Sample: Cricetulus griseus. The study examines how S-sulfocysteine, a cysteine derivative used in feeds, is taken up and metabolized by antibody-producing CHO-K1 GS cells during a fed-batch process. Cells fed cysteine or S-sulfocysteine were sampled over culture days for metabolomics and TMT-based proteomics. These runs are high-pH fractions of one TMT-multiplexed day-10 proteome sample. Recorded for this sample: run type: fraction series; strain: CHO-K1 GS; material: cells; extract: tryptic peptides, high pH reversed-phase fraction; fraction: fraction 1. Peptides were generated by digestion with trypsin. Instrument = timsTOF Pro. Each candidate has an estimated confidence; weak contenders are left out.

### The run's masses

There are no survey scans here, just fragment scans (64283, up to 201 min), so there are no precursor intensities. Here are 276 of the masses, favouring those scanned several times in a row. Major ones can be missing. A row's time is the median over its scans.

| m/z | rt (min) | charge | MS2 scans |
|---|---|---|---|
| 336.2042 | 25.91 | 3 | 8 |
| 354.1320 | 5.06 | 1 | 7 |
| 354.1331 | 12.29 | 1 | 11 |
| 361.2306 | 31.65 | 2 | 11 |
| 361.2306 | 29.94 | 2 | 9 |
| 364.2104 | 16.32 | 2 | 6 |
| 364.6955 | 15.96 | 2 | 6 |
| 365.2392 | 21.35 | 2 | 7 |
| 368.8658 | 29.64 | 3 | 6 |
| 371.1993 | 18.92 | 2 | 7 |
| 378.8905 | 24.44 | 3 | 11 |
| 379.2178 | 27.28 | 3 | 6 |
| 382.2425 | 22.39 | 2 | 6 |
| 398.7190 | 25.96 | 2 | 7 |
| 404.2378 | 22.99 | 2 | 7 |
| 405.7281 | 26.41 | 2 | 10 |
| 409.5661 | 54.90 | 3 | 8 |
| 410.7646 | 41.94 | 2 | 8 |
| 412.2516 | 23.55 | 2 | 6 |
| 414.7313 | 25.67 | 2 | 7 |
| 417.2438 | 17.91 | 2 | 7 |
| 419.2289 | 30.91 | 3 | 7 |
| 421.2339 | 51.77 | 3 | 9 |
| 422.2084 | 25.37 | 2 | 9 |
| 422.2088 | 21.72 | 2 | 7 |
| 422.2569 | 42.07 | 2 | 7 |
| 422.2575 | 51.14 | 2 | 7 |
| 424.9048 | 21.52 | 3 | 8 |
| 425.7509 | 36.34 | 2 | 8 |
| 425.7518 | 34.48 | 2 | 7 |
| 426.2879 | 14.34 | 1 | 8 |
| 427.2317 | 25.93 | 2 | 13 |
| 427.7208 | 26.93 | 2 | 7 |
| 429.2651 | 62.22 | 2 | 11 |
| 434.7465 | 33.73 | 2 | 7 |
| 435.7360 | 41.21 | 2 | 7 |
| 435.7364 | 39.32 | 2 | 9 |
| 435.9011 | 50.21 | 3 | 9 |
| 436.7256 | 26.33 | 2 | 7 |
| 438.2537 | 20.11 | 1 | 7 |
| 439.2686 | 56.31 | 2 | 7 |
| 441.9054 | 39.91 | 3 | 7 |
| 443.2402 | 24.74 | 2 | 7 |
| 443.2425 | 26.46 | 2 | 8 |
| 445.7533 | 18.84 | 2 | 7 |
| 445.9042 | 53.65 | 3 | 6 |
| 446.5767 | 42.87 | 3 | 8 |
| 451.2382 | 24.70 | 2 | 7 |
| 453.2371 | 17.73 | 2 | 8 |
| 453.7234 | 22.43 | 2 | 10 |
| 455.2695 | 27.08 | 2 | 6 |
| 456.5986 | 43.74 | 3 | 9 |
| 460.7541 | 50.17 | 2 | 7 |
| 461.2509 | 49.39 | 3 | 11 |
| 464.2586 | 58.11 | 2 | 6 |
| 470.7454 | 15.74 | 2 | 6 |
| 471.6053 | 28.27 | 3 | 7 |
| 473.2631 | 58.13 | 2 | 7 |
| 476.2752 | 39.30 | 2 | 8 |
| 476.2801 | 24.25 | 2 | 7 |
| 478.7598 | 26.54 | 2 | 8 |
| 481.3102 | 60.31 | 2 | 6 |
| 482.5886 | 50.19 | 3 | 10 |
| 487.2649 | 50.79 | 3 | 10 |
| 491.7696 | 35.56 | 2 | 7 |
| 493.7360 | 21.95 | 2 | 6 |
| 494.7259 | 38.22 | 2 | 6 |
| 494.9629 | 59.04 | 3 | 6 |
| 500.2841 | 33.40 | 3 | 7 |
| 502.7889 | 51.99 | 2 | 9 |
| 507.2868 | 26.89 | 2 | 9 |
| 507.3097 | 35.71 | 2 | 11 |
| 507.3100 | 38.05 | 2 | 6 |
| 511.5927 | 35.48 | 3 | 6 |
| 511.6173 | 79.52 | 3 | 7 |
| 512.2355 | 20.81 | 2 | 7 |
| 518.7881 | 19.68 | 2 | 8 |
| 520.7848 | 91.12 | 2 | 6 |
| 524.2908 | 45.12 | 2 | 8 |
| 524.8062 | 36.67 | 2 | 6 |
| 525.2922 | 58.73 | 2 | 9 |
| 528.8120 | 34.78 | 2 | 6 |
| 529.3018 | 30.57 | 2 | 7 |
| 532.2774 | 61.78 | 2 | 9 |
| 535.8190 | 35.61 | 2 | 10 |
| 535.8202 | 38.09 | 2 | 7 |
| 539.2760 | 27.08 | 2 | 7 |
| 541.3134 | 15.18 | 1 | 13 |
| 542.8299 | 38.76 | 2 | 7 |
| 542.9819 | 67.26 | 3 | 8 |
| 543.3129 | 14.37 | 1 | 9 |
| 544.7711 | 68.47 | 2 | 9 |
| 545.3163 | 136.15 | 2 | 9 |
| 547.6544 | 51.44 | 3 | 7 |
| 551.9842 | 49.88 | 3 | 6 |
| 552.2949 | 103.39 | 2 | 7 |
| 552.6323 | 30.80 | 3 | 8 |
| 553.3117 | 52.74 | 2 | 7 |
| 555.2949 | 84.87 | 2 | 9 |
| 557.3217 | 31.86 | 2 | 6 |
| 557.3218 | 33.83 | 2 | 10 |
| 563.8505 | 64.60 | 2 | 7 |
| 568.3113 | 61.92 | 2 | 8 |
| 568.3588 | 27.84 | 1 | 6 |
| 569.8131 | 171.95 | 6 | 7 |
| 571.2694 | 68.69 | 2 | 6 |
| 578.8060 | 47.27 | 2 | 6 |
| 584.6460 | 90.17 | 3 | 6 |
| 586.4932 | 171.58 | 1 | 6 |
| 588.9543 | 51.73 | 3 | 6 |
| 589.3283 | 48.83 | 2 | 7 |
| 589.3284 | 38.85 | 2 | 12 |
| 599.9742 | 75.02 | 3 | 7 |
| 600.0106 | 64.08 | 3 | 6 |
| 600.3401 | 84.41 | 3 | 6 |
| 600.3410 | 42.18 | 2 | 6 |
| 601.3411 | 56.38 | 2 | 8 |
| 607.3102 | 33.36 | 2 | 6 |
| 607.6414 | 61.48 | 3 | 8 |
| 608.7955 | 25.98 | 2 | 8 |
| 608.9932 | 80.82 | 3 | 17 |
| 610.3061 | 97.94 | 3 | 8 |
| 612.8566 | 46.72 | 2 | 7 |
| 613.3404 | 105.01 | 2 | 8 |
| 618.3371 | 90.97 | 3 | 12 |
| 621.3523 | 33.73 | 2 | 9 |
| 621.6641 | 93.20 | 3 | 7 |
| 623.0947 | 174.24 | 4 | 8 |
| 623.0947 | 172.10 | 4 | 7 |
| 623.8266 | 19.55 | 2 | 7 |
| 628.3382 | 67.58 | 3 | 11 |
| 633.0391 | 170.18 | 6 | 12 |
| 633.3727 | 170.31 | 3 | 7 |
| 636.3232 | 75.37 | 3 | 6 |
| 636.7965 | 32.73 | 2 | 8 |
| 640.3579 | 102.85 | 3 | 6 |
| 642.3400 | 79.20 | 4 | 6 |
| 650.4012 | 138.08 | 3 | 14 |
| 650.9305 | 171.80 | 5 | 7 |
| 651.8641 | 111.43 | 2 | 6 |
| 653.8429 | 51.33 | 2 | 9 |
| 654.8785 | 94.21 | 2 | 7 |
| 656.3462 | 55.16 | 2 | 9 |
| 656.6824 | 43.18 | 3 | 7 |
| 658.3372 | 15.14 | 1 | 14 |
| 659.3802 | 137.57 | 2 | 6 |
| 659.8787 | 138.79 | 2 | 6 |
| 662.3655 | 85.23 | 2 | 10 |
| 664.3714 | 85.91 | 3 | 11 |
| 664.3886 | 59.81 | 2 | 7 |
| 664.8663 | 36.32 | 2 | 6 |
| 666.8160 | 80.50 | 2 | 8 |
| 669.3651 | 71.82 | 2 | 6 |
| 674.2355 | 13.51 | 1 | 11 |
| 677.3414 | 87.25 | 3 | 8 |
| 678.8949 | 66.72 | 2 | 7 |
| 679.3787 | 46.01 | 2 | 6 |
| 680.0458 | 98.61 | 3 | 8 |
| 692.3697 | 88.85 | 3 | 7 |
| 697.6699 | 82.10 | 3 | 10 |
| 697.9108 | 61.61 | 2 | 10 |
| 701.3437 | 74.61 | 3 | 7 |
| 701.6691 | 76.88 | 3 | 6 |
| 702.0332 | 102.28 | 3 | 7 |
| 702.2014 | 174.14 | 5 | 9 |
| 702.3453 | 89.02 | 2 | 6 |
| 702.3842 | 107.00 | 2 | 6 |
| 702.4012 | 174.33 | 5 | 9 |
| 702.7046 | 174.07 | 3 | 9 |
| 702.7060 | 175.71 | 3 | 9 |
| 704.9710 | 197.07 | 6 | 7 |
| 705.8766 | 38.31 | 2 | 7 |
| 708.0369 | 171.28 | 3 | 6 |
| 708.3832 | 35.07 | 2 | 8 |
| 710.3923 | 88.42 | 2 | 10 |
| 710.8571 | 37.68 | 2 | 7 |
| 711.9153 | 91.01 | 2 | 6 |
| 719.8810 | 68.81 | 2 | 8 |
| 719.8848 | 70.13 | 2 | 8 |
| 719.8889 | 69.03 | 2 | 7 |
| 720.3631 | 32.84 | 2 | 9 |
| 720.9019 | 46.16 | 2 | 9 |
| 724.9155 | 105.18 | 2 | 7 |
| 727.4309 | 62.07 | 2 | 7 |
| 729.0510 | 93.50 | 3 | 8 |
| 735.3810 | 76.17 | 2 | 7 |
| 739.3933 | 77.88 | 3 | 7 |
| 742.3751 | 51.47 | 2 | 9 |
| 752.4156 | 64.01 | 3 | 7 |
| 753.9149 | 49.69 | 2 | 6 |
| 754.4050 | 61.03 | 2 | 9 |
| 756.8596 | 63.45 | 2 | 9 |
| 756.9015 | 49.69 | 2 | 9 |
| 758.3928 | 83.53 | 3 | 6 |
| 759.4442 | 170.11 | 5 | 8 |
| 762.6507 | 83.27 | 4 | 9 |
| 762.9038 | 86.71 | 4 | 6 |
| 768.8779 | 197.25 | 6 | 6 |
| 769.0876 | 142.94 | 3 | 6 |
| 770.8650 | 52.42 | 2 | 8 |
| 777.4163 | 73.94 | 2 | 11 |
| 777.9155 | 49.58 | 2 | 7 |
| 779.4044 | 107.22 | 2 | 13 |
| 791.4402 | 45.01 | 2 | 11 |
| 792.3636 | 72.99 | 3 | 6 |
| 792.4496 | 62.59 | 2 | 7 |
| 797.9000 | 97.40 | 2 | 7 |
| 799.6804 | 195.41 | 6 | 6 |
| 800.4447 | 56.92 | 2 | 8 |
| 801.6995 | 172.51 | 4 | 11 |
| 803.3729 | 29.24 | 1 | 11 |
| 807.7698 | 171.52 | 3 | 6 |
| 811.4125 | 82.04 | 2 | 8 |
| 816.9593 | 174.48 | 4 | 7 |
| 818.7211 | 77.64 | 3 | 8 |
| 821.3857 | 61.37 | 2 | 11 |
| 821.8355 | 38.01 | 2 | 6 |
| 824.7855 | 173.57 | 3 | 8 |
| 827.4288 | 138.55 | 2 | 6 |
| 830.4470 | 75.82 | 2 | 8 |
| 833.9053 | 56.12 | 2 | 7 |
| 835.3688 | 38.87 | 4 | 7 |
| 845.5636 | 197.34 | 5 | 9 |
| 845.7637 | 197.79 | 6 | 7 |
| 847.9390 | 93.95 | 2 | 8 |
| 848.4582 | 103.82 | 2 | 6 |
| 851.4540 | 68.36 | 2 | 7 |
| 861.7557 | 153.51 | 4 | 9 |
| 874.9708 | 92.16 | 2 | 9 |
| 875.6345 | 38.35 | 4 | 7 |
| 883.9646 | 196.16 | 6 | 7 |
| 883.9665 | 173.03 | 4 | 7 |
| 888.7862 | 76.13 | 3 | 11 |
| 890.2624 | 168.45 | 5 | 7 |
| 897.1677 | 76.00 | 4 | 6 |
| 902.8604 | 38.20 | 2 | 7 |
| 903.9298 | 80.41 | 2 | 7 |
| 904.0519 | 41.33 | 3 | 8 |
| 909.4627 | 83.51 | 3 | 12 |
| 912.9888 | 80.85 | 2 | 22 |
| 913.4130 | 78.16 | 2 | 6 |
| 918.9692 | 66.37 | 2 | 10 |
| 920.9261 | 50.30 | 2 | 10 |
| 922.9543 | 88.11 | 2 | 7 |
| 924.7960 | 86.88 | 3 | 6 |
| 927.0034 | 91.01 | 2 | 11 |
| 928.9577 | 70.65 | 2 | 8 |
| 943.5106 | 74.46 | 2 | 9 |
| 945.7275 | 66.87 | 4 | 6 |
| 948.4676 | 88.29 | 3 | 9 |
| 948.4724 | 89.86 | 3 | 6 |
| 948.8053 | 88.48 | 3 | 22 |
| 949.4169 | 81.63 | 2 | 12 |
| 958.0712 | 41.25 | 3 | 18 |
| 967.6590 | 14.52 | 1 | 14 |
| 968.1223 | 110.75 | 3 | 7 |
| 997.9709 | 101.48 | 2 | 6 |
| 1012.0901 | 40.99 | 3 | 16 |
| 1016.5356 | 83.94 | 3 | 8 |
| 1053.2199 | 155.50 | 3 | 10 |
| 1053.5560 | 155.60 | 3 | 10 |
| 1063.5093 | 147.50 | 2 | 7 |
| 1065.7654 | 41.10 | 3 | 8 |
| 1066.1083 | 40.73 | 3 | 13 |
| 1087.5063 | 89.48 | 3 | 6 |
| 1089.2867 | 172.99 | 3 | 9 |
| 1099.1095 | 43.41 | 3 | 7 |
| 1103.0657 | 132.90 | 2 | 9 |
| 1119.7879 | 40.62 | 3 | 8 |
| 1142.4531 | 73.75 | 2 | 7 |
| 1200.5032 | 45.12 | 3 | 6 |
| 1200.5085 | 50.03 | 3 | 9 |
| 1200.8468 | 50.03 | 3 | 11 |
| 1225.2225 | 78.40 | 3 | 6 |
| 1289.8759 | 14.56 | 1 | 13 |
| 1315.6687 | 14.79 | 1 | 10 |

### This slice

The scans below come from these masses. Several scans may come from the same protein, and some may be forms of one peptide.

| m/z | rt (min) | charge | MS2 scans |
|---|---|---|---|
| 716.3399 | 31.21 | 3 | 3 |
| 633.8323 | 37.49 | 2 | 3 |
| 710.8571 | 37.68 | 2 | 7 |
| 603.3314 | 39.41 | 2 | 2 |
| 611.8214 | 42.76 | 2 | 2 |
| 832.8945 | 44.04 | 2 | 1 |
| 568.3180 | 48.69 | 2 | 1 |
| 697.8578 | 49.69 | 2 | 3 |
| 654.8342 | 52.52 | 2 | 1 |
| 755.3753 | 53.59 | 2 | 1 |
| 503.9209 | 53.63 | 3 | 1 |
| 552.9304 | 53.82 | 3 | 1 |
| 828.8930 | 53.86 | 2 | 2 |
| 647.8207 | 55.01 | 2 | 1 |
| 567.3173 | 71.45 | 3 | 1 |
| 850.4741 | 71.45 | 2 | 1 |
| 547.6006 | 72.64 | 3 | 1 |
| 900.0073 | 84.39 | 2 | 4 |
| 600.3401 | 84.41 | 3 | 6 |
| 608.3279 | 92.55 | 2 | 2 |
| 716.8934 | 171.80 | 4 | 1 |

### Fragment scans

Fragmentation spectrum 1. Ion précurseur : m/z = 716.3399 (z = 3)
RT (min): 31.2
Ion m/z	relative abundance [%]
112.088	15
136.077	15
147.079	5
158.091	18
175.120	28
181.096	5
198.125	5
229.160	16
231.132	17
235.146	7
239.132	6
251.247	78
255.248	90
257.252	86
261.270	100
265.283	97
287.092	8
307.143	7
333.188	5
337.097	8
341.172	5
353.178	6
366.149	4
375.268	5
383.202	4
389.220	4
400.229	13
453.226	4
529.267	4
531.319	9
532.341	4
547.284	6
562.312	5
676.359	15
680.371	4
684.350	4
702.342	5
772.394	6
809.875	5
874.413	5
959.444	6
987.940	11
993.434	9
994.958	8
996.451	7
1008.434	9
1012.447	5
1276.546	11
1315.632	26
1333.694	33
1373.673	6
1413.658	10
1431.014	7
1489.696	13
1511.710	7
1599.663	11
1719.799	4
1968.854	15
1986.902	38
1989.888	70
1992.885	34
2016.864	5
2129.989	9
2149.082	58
Proposed peptide: [TMTpro]-SRPPQSC[Carbamidomethyl]QEDEEPQR - probable
From: Phospholipid phosphatase 2 (Plpp2, A0A9J7G6V0)
Peak annotations: {"175.120": "y1", "400.229": "y3", "529.267": "y4", "1599.663": "y13", "1489.696": "b10", "809.875": "b11^2+", "158.091": "y1-NH3", "383.202": "y3-NH3", "531.319": "b2-NH3", "112.088": "immonium R-NH3"}

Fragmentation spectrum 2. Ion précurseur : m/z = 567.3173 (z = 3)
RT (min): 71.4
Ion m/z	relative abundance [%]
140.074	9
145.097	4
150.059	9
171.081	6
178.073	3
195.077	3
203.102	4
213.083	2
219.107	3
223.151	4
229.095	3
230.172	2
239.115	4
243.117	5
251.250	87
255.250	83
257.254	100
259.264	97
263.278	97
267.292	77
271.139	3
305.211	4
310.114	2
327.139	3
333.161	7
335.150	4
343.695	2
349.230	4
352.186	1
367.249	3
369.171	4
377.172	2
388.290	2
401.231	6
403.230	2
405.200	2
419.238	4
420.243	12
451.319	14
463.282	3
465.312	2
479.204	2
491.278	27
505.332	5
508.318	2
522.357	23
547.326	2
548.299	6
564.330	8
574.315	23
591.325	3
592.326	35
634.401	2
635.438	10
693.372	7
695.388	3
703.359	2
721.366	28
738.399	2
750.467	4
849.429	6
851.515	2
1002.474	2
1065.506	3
Proposed peptide: [TMTpro]-DATEQTDLAK[TMTpro] - secure
From: Protein disulfide-isomerase (H671_8g19557, A0A061HWS2)
Peak annotations: {"451.319": "y1", "522.357": "y2", "635.438": "y3", "750.467": "y4", "851.515": "y5", "420.243": "b1", "491.278": "b2", "592.326": "b3", "721.366": "b4", "849.429": "b5", "1065.506": "b7", "505.332": "y2-NH3", "574.315": "b3-H2O", "703.359": "b4-H2O", "463.282": "a2", "564.330": "a3", "693.372": "a4"}

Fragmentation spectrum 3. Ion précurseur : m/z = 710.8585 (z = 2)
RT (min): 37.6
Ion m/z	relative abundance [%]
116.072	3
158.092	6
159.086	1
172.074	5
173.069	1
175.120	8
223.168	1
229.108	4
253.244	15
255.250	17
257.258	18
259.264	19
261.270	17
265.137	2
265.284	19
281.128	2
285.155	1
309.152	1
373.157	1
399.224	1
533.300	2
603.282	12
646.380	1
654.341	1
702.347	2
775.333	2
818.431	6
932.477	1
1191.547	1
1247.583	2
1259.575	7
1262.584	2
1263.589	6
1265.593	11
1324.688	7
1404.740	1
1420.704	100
Proposed peptide: [TMTpro]-GGNIGDGGGAADR - probable
From: Transitional endoplasmic reticulum ATPase (Vcp, A0A8C2N386)
Peak annotations: {"175.120": "y1", "603.282": "y7", "775.333": "y9", "533.300": "b3", "646.380": "b4", "818.431": "b6", "932.477": "b8", "158.092": "y1-NH3", "702.347": "parent-NH3^2+", "1420.704": "parent"}

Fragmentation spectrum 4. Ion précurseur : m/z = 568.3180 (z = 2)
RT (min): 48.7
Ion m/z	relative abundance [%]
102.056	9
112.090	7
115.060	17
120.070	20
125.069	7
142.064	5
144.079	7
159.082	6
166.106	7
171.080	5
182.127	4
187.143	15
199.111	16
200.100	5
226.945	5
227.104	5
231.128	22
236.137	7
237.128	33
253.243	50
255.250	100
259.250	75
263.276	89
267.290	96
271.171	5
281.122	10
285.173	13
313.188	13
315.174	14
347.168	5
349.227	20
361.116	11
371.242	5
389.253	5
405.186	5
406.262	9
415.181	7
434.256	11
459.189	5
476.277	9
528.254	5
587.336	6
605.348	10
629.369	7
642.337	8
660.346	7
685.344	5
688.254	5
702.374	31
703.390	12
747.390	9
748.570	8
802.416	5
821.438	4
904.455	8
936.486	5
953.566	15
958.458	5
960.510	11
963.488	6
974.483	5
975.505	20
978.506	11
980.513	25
Proposed peptide: none found

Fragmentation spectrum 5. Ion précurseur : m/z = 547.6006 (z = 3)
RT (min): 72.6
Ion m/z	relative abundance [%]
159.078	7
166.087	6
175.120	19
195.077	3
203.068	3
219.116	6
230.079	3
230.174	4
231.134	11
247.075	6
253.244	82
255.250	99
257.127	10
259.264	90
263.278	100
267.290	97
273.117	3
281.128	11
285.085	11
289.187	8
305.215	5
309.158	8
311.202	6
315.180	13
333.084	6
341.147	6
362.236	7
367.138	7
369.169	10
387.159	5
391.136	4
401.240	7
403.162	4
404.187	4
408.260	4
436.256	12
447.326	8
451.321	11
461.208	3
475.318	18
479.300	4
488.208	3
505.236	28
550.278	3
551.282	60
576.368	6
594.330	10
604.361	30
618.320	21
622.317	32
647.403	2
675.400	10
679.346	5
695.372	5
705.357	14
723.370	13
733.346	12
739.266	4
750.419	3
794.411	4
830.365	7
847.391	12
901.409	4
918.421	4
Proposed peptide: [TMTpro]-MDATANDITNDR - secure
From: Protein disulfide-isomerase (H671_8g19557, A0A061HWS2)
Peak annotations: {"175.120": "y1", "404.187": "y3", "505.236": "y4", "618.320": "y5", "733.346": "y6", "847.391": "y7", "918.421": "y8", "436.256": "b1", "551.282": "b2", "622.317": "b3", "723.370": "b4", "794.411": "b5", "273.117": "y2-NH3", "387.159": "y3-NH3", "488.208": "y4-NH3", "830.365": "y7-NH3", "901.409": "y8-NH3", "705.357": "b4-H2O", "408.260": "a1", "594.330": "a3", "695.372": "a4", "305.215": "tag ion"}

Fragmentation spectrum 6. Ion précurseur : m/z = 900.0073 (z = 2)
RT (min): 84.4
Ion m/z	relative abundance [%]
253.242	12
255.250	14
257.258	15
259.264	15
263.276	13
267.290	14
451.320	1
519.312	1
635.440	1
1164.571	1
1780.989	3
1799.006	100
Against scan 2, this peptide measures about 99.07 Da heavier. Recurring here: that scan's y1 and y3. Shifted by that mass: that scan's b1 to 519.312 (b2 here), b7 to 1164.571 (b8 here).
Proposed peptide: [TMTpro]-VDATEQTDLAK[TMTpro] - probable
From: Protein disulfide-isomerase (H671_8g19557, A0A061HWS2)
Peak annotations: {"451.320": "y1", "635.440": "y3", "519.312": "b2", "1164.571": "b8", "1799.006": "parent"}

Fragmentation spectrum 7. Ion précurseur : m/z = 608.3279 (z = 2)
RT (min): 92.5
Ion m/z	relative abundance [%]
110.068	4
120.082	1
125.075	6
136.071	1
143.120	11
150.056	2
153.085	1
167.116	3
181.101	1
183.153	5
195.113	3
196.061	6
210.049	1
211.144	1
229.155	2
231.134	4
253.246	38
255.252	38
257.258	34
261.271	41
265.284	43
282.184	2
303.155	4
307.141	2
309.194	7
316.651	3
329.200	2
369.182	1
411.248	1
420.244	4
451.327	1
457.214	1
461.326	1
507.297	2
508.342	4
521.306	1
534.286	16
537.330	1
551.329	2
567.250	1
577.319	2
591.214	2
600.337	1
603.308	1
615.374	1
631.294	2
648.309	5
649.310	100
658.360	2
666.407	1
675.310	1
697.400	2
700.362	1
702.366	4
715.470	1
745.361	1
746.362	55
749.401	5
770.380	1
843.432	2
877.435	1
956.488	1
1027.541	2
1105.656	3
Proposed peptide: [TMTpro]-DNDPPIAVA - probable
From: Protein disulfide-isomerase (H671_8g19557, A0A061HWS2)
Peak annotations: {"420.244": "b1", "534.286": "b2", "649.310": "b3", "746.362": "b4", "843.432": "b5", "956.488": "b6", "1027.541": "b7", "631.294": "b3-H2O", "282.184": "internal PIA"}

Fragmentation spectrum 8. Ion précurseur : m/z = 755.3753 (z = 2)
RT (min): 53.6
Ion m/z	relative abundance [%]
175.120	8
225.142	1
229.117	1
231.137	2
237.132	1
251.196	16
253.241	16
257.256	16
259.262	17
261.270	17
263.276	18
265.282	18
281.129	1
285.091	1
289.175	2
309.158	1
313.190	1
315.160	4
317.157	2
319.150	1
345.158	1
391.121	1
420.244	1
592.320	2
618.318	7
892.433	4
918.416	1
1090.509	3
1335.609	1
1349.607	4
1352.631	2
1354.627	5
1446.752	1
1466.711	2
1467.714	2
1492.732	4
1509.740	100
Compared with scan 5, this peptide measures about 131.04 Da lighter. The peaks in common include scan 5's y1, y5 and y8. Moved by the same mass: scan 5's b2 to 420.244 (b1 here), b4 to 592.320 (b3 here).
Proposed peptide: [TMTpro]-DATANDITNDR - uncertain
From: Protein disulfide-isomerase (H671_8g19557, A0A061HWS2), if the peptide is right
Peak annotations: {"175.120": "y1", "618.318": "y5", "918.416": "y8", "1090.509": "y10", "420.244": "b1", "592.320": "b3", "892.433": "b6", "1335.609": "b10", "1509.740": "parent"}

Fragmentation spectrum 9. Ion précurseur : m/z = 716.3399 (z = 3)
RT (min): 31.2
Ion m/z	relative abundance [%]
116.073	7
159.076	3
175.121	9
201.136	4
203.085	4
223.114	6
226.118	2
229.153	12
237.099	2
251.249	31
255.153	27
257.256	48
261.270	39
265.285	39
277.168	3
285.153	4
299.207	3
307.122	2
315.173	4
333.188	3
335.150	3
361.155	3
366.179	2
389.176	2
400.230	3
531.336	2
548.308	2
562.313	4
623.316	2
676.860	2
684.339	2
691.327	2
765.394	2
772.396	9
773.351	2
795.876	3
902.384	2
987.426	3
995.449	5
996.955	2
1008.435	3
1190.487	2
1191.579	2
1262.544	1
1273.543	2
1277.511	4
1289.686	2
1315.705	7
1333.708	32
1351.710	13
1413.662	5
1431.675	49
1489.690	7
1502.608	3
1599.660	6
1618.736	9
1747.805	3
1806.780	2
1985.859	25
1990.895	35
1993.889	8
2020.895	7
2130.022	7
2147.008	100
Same precursor as scan 1 and at about the same time. Shared peaks include that scan's b10, y1, y3 and y13.
Proposed peptide: [TMTpro]-SRPPQSC[Carbamidomethyl]QEDEEPQR - probable
From: Phospholipid phosphatase 2 (Plpp2, A0A9J7G6V0)
Peak annotations: {"175.121": "y1", "400.230": "y3", "773.351": "y6", "902.384": "y7", "1190.487": "y9", "1277.511": "y10", "1502.608": "y12", "1599.660": "y13", "623.316": "b8^2+", "1489.690": "b10", "1618.736": "b11", "1747.805": "b12", "2147.008": "parent"}

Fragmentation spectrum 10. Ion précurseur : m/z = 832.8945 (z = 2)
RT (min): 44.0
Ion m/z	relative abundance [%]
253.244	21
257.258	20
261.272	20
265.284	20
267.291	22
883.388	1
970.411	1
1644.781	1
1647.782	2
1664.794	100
Proposed peptide: [TMTpro]-SDDTC[Carbamidomethyl]SDEK[TMTpro] - favoured
From: Transitional endoplasmic reticulum ATPase (Vcp, A0A8C2N386), if the peptide is right
Peak annotations: {"883.388": "b5", "970.411": "b6", "1664.794": "parent"}

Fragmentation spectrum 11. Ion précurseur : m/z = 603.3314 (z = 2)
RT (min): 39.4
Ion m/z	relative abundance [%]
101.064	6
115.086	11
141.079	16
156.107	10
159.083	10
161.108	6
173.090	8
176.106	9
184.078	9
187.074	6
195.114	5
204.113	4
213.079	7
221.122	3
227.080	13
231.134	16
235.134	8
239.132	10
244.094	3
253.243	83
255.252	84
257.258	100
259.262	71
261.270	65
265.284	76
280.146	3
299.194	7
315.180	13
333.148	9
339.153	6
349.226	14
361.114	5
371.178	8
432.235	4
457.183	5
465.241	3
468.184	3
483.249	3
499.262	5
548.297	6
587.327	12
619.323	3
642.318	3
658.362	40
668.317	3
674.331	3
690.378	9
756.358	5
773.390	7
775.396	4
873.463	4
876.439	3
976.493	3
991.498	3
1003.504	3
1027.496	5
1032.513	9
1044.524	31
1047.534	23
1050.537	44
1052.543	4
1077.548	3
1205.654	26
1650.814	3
Proposed peptide: [TMTpro]-QDAANNLR - favoured
From: Protein disulfide-isomerase (H671_8g19557, A0A061HWS2), if the peptide is right
Peak annotations: {"587.327": "y5", "658.362": "y6", "773.390": "y7", "548.297": "b2", "690.378": "b4", "499.262": "y4-NH3", "756.358": "y7-NH3", "1205.654": "parent"}

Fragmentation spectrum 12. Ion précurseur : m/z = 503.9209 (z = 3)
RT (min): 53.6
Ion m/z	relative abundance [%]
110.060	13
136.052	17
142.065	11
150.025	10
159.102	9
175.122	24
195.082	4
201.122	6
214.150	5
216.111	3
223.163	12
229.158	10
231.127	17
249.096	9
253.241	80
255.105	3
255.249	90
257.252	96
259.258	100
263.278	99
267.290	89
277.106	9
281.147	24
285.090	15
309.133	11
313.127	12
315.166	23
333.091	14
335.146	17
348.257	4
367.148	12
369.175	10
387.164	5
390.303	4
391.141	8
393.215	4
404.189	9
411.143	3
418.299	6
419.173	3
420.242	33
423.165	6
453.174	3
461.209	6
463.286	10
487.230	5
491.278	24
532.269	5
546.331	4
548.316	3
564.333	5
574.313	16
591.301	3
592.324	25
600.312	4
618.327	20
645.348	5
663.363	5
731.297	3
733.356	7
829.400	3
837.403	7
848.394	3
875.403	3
Relative to scan 5, this peptide measures about 131.04 Da lighter. The peaks in common include scan 5's y1, y3, y5 and y6. Shifted by that mass: scan 5's b2 to 420.242 (b1 here), b3 to 491.278 (b2 here), b4 to 592.324 (b3 here), b5 to 663.363 (b4 here).
Proposed peptide: [TMTpro]-DATANDITNDR - secure
From: Protein disulfide-isomerase (H671_8g19557, A0A061HWS2)
Peak annotations: {"175.122": "y1", "404.189": "y3", "618.327": "y5", "733.356": "y6", "420.242": "b1", "491.278": "b2", "592.324": "b3", "663.363": "b4", "387.164": "y3-NH3", "487.230": "y4-H2O", "600.312": "y5-H2O", "574.313": "b3-H2O", "645.348": "b4-H2O", "875.403": "b6-NH3", "463.286": "a2", "564.333": "a3"}

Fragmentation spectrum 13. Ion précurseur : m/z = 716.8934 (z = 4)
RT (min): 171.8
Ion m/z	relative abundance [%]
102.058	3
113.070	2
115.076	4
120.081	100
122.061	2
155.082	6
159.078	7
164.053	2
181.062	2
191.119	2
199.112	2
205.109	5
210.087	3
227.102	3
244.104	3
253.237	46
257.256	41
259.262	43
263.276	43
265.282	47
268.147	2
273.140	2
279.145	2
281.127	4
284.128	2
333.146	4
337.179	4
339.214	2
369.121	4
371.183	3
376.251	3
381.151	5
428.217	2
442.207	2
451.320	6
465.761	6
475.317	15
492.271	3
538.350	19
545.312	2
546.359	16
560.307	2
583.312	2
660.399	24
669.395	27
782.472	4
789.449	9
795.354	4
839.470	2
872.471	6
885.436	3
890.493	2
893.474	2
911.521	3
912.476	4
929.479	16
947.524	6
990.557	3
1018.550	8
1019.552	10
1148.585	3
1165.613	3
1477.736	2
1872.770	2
Proposed peptide: [TMTpro]-AVANETGAFFFLINGPEIMSK[TMTpro] - secure
From: Transitional endoplasmic reticulum ATPase (Vcp, A0A8C2N386)
Peak annotations: {"451.320": "y1", "538.350": "y2", "669.395": "y3", "782.472": "y4", "911.521": "y5", "376.251": "b1", "475.317": "b2", "546.359": "b3", "660.399": "b4", "789.449": "b5", "890.493": "b6", "947.524": "b7", "1018.550": "b8", "1165.613": "b9", "990.557": "y6-H2O", "872.471": "b6-H2O", "1148.585": "b9-NH3", "155.082": "internal GP", "159.078": "internal TG", "227.102": "internal PE", "120.081": "immonium F", "1019.552": "b8 13C"}

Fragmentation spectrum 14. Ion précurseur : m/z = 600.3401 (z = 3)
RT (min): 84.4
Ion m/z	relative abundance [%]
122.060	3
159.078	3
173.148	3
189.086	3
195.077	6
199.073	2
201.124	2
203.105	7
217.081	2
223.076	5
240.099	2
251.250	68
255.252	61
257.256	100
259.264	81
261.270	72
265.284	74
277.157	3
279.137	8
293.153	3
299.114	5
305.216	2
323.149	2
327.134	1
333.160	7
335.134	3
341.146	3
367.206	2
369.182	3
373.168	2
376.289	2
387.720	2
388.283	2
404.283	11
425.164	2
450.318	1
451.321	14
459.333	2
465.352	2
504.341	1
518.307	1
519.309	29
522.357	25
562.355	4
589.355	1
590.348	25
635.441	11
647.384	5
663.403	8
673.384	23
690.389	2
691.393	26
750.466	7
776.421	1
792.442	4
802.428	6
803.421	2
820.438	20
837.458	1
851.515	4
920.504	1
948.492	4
Same neutral mass as scan 6, in a different charge state and at about the same time. Recurring here: that scan's b2, y1 and y3.
Proposed peptide: [TMTpro]-VDATEQTDLAK[TMTpro] - secure
From: Protein disulfide-isomerase (H671_8g19557, A0A061HWS2)
Peak annotations: {"451.321": "y1", "522.357": "y2", "635.441": "y3", "750.466": "y4", "851.515": "y5", "404.283": "b1", "519.309": "b2", "590.348": "b3", "691.393": "b4", "820.438": "b5", "948.492": "b6", "673.384": "b4-H2O", "802.428": "b5-H2O", "376.289": "a1", "562.355": "a3", "663.403": "a4", "792.442": "a5", "920.504": "a6", "305.216": "tag ion"}

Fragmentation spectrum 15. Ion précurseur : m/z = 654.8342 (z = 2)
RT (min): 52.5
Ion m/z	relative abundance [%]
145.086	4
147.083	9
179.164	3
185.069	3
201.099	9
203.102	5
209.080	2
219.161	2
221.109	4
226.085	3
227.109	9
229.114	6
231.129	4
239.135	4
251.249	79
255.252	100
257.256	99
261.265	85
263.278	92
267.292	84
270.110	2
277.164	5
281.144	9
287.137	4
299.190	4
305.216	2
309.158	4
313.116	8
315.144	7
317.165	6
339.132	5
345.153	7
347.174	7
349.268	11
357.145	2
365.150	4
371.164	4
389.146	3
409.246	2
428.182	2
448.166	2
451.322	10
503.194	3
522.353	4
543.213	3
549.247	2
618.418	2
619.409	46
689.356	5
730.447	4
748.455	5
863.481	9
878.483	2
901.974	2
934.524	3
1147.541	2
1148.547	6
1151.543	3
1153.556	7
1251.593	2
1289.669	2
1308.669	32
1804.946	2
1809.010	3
Proposed peptide: [Acetyl]-ASSSADEPAK[TMTpro] - probable
From: KRR1 small subunit processome component homolog (I79_008989, G3HEK2)
Peak annotations: {"451.322": "y1", "522.353": "y2", "619.409": "y3", "748.455": "y4", "863.481": "y5", "934.524": "y6", "730.447": "y4-H2O", "270.110": "b3-H2O", "357.145": "b4-H2O", "428.182": "b5-H2O", "543.213": "b6-H2O", "1308.669": "parent", "305.216": "tag ion"}

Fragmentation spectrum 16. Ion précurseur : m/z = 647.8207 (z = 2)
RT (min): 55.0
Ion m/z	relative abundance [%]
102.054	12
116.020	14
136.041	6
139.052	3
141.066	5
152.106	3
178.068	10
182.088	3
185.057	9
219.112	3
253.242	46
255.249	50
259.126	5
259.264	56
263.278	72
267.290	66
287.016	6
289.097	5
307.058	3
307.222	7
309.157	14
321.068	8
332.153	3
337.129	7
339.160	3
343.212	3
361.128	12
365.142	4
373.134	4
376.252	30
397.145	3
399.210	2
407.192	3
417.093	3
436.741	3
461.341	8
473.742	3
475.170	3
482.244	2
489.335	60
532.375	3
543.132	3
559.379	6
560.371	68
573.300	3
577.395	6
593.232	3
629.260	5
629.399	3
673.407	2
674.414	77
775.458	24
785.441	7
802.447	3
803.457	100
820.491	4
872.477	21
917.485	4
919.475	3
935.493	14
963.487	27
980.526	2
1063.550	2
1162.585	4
Proposed peptide: [TMTpro]-AIANEC[Carbamidomethyl]QAN - secure
From: Transitional endoplasmic reticulum ATPase (Vcp, A0A8C2N386)
Peak annotations: {"332.153": "y3", "376.252": "b1", "489.335": "b2", "560.371": "b3", "674.414": "b4", "803.457": "b5", "963.487": "b6", "1162.585": "b8", "785.441": "b5-H2O", "461.341": "a2", "532.375": "a3", "775.458": "a5", "935.493": "a6", "289.097": "internal C[Carbamidomethyl]Q", "102.054": "immonium E"}

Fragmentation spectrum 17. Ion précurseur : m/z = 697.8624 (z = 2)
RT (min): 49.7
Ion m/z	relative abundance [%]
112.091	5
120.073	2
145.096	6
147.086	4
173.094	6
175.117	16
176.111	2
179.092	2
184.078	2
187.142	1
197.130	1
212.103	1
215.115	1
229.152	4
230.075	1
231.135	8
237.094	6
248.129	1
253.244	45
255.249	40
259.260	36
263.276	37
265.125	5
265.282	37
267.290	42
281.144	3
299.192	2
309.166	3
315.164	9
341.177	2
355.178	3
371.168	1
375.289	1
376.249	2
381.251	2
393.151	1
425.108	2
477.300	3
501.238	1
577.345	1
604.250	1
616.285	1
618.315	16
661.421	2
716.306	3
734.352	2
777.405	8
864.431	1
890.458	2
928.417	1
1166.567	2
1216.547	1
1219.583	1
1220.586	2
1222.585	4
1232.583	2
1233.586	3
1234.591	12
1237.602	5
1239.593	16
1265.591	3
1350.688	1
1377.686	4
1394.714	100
Proposed peptide: [TMTpro]-ATANDITNDR - outside chance
From: Protein disulfide-isomerase (H671_8g19557, A0A061HWS2), if the peptide is right
Peak annotations: {"175.117": "y1", "618.315": "y5", "376.249": "b1", "477.300": "b2", "777.405": "b5", "1220.586": "b9", "716.306": "y6-NH3", "501.238": "y9-H2O^2+", "1394.714": "parent"}

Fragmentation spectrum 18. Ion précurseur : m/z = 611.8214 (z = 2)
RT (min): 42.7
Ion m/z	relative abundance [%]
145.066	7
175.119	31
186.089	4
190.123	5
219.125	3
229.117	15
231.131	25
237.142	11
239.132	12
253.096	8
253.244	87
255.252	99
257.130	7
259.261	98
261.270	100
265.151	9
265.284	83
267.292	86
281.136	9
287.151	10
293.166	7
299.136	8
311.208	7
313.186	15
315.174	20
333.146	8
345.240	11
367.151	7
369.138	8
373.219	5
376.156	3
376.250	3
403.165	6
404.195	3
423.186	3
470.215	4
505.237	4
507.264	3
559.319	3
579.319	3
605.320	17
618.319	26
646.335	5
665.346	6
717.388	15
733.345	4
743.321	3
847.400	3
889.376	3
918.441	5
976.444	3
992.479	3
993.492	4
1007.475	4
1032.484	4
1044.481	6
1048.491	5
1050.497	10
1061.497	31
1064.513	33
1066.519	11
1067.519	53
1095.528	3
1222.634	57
Against scan 12, the neutral mass is about 287.11 Da lighter. Recurring here: scan 12's y1, y3, y5 and y6. Moved by the same mass: scan 12's b4 to 376.250 (b1 here).
Proposed peptide: [TMTpro]-ANDITNDR - probable
From: Protein disulfide-isomerase (H671_8g19557, A0A061HWS2)
Peak annotations: {"175.119": "y1", "404.195": "y3", "505.237": "y4", "618.319": "y5", "733.345": "y6", "847.400": "y7", "376.250": "b1", "605.320": "b3", "1222.634": "parent"}

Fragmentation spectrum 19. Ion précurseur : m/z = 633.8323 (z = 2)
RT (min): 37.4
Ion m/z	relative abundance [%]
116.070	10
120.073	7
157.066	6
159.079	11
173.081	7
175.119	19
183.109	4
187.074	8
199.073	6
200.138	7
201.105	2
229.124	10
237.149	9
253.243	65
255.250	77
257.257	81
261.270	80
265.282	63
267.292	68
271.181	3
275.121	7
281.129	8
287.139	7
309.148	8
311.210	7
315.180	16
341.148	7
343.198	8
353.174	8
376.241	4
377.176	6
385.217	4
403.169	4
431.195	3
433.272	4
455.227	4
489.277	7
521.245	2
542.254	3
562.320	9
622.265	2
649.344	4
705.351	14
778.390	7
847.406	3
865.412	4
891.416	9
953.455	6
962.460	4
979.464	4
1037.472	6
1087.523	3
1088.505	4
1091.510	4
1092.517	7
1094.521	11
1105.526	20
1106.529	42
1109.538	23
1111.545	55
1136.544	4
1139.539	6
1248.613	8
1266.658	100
Proposed peptide: [TMTpro]-AGESESNLR - probable
From: Transitional endoplasmic reticulum ATPase (Vcp, A0A8C2N386)
Peak annotations: {"175.119": "y1", "489.277": "y4", "705.351": "y6", "891.416": "y8", "433.272": "b2", "562.320": "b3", "649.344": "b4", "778.390": "b5", "865.412": "b6", "979.464": "b7", "385.217": "y3-NH3", "847.406": "b6-H2O", "1266.658": "parent"}

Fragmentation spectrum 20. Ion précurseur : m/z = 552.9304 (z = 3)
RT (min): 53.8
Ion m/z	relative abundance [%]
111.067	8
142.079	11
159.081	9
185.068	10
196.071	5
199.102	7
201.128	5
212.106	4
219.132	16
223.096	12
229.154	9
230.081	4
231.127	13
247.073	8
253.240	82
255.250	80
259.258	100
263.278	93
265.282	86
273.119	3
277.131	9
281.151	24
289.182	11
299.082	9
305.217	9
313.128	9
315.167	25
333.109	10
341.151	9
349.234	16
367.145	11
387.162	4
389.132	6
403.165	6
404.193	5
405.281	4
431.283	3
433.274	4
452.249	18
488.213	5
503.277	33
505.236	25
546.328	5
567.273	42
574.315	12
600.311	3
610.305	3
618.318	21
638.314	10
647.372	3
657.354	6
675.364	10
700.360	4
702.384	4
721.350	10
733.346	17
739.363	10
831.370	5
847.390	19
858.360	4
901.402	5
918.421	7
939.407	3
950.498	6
Compared with scan 5, this peptide measures about 15.99 Da heavier. The peaks in common include that scan's y3, y4, y5, y6, y7 and y8. Moved by the same mass: scan 5's b1 to 452.249, b2 to 567.273, b3 to 638.314, b4 to 739.363.
Proposed peptide: [TMTpro]-M[Oxidation]DATANDITNDR - secure
From: Protein disulfide-isomerase (H671_8g19557, A0A061HWS2)
Peak annotations: {"404.193": "y3", "505.236": "y4", "618.318": "y5", "733.346": "y6", "847.390": "y7", "918.421": "y8", "452.249": "b1", "567.273": "b2", "638.314": "b3", "739.363": "b4", "273.119": "y2-NH3", "387.162": "y3-NH3", "488.213": "y4-NH3", "600.311": "y5-H2O", "901.402": "y8-NH3", "503.277": "b2-CH4SO", "574.315": "b3-CH4SO", "675.364": "b4-CH4SO", "721.350": "b4-H2O"}

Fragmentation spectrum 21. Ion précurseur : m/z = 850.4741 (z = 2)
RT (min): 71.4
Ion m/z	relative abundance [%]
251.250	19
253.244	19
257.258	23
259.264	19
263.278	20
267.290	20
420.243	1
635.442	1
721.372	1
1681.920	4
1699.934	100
Same neutral mass as scan 2, in a different charge state and at about the same time. The peaks in common include that scan's b1, b4 and y3.
Proposed peptide: [TMTpro]-DATEQTDLAK[TMTpro] - favoured
From: Protein disulfide-isomerase (H671_8g19557, A0A061HWS2), if the peptide is right
Peak annotations: {"635.442": "y3", "420.243": "b1", "721.372": "b4", "1699.934": "parent"}

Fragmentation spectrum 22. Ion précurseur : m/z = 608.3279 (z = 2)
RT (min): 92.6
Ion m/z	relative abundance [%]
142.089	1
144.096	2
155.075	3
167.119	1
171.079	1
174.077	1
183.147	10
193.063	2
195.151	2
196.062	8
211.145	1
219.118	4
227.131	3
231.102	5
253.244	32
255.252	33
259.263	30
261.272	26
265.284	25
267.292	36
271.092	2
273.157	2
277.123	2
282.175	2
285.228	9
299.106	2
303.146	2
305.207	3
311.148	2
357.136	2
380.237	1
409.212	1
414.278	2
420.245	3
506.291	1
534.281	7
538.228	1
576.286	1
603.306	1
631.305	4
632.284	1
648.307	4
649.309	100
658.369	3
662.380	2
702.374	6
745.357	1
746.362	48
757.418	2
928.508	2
Same precursor as scan 7 and at about the same time. Recurring here: that scan's b1, b2, b3 and b4.
Proposed peptide: [TMTpro]-DNDPPIAVA - favoured
From: Protein disulfide-isomerase (H671_8g19557, A0A061HWS2), if the peptide is right
Peak annotations: {"420.245": "b1", "534.281": "b2", "649.309": "b3", "746.362": "b4", "631.305": "b3-H2O", "632.284": "b3-NH3", "506.291": "a2"}

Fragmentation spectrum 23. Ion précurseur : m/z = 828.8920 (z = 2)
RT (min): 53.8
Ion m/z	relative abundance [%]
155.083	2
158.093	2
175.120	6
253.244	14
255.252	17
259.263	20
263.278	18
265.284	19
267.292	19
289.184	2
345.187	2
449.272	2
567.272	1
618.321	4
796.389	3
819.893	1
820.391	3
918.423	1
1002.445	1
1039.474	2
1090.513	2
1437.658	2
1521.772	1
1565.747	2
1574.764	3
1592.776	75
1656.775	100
The same neutral mass as scan 20, in a different charge state and at about the same time. The peaks in common include scan 20's b2, y5 and y8.
Proposed peptide: [TMTpro]-M[Oxidation]DATANDITNDR - probable
From: Protein disulfide-isomerase (H671_8g19557, A0A061HWS2)
Peak annotations: {"175.120": "y1", "618.321": "y5", "918.423": "y8", "1090.513": "y10", "567.272": "b2", "1039.474": "b7", "158.093": "y1-NH3", "1002.445": "y9-NH3", "819.893": "parent-H2O^2+", "820.391": "parent-NH3^2+", "1656.775": "parent"}

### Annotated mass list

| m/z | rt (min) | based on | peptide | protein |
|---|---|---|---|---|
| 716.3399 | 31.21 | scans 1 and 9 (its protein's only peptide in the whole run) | [TMTpro]-SRPPQSC[Carbamidomethyl]QEDEEPQR | Plpp2 (rests on one peptide) |
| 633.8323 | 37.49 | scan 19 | [TMTpro]-AGESESNLR | Vcp |
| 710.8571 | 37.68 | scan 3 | [TMTpro]-GGNIGDGGGAADR | Vcp |
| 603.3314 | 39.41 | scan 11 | [TMTpro]-QDAANNLR (uncertain) | Protein disulfide-isomerase (A0A061HWS2), if the peptide is right |
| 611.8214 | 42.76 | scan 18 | [TMTpro]-ANDITNDR | Protein disulfide-isomerase (A0A061HWS2) |
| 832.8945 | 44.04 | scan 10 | [TMTpro]-SDDTC[Carbamidomethyl]SDEK[TMTpro] (uncertain) | Vcp, if the peptide is right |
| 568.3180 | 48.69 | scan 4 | unknown | - |
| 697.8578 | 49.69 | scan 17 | [TMTpro]-ATANDITNDR (only a guess) | Protein disulfide-isomerase (A0A061HWS2), if the peptide is right |
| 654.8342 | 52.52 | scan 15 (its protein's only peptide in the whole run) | [Acetyl]-ASSSADEPAK[TMTpro] | KRR1 small subunit processome component homolog (G3HEK2) (rests on one peptide) |
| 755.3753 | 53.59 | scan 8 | [TMTpro]-DATANDITNDR (uncertain) | Protein disulfide-isomerase (A0A061HWS2), if the peptide is right |
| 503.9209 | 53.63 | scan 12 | [TMTpro]-DATANDITNDR | Protein disulfide-isomerase (A0A061HWS2) |
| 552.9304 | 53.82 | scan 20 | [TMTpro]-M[Oxidation]DATANDITNDR | Protein disulfide-isomerase (A0A061HWS2) |
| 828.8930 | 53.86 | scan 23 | [TMTpro]-M[Oxidation]DATANDITNDR | Protein disulfide-isomerase (A0A061HWS2) |
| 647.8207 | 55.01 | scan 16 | [TMTpro]-AIANEC[Carbamidomethyl]QAN | Vcp |
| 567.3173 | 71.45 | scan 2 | [TMTpro]-DATEQTDLAK[TMTpro] | Protein disulfide-isomerase (A0A061HWS2) |
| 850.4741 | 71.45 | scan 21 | [TMTpro]-DATEQTDLAK[TMTpro] (uncertain) | Protein disulfide-isomerase (A0A061HWS2), if the peptide is right |
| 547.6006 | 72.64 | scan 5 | [TMTpro]-MDATANDITNDR | Protein disulfide-isomerase (A0A061HWS2) |
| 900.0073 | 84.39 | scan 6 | [TMTpro]-VDATEQTDLAK[TMTpro] | Protein disulfide-isomerase (A0A061HWS2) |
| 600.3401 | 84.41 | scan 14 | [TMTpro]-VDATEQTDLAK[TMTpro] | Protein disulfide-isomerase (A0A061HWS2) |
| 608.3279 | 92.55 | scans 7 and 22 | [TMTpro]-DNDPPIAVA | Protein disulfide-isomerase (A0A061HWS2) |
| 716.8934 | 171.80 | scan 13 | [TMTpro]-AVANETGAFFFLINGPEIMSK[TMTpro] | Vcp |

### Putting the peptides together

- Scans 2, 5, 6, 7, 12, 14, 18, 20 and 23: 6 peptides of Protein disulfide-isomerase (H671_8g19557, A0A061HWS2). These scans cover residues 835-843, 960-970 and 1308-1319 of its 1370 residues. Scans 8, 11, 17, 21 and 22 may belong here too.
- Scans 3, 13, 16 and 19: 4 peptides of Transitional endoplasmic reticulum ATPase (Vcp, A0A8C2N386). These scans cover residues 257-277, 279-287, 530-538 and 587-599 of its 806 residues. Scan 10 may belong here too.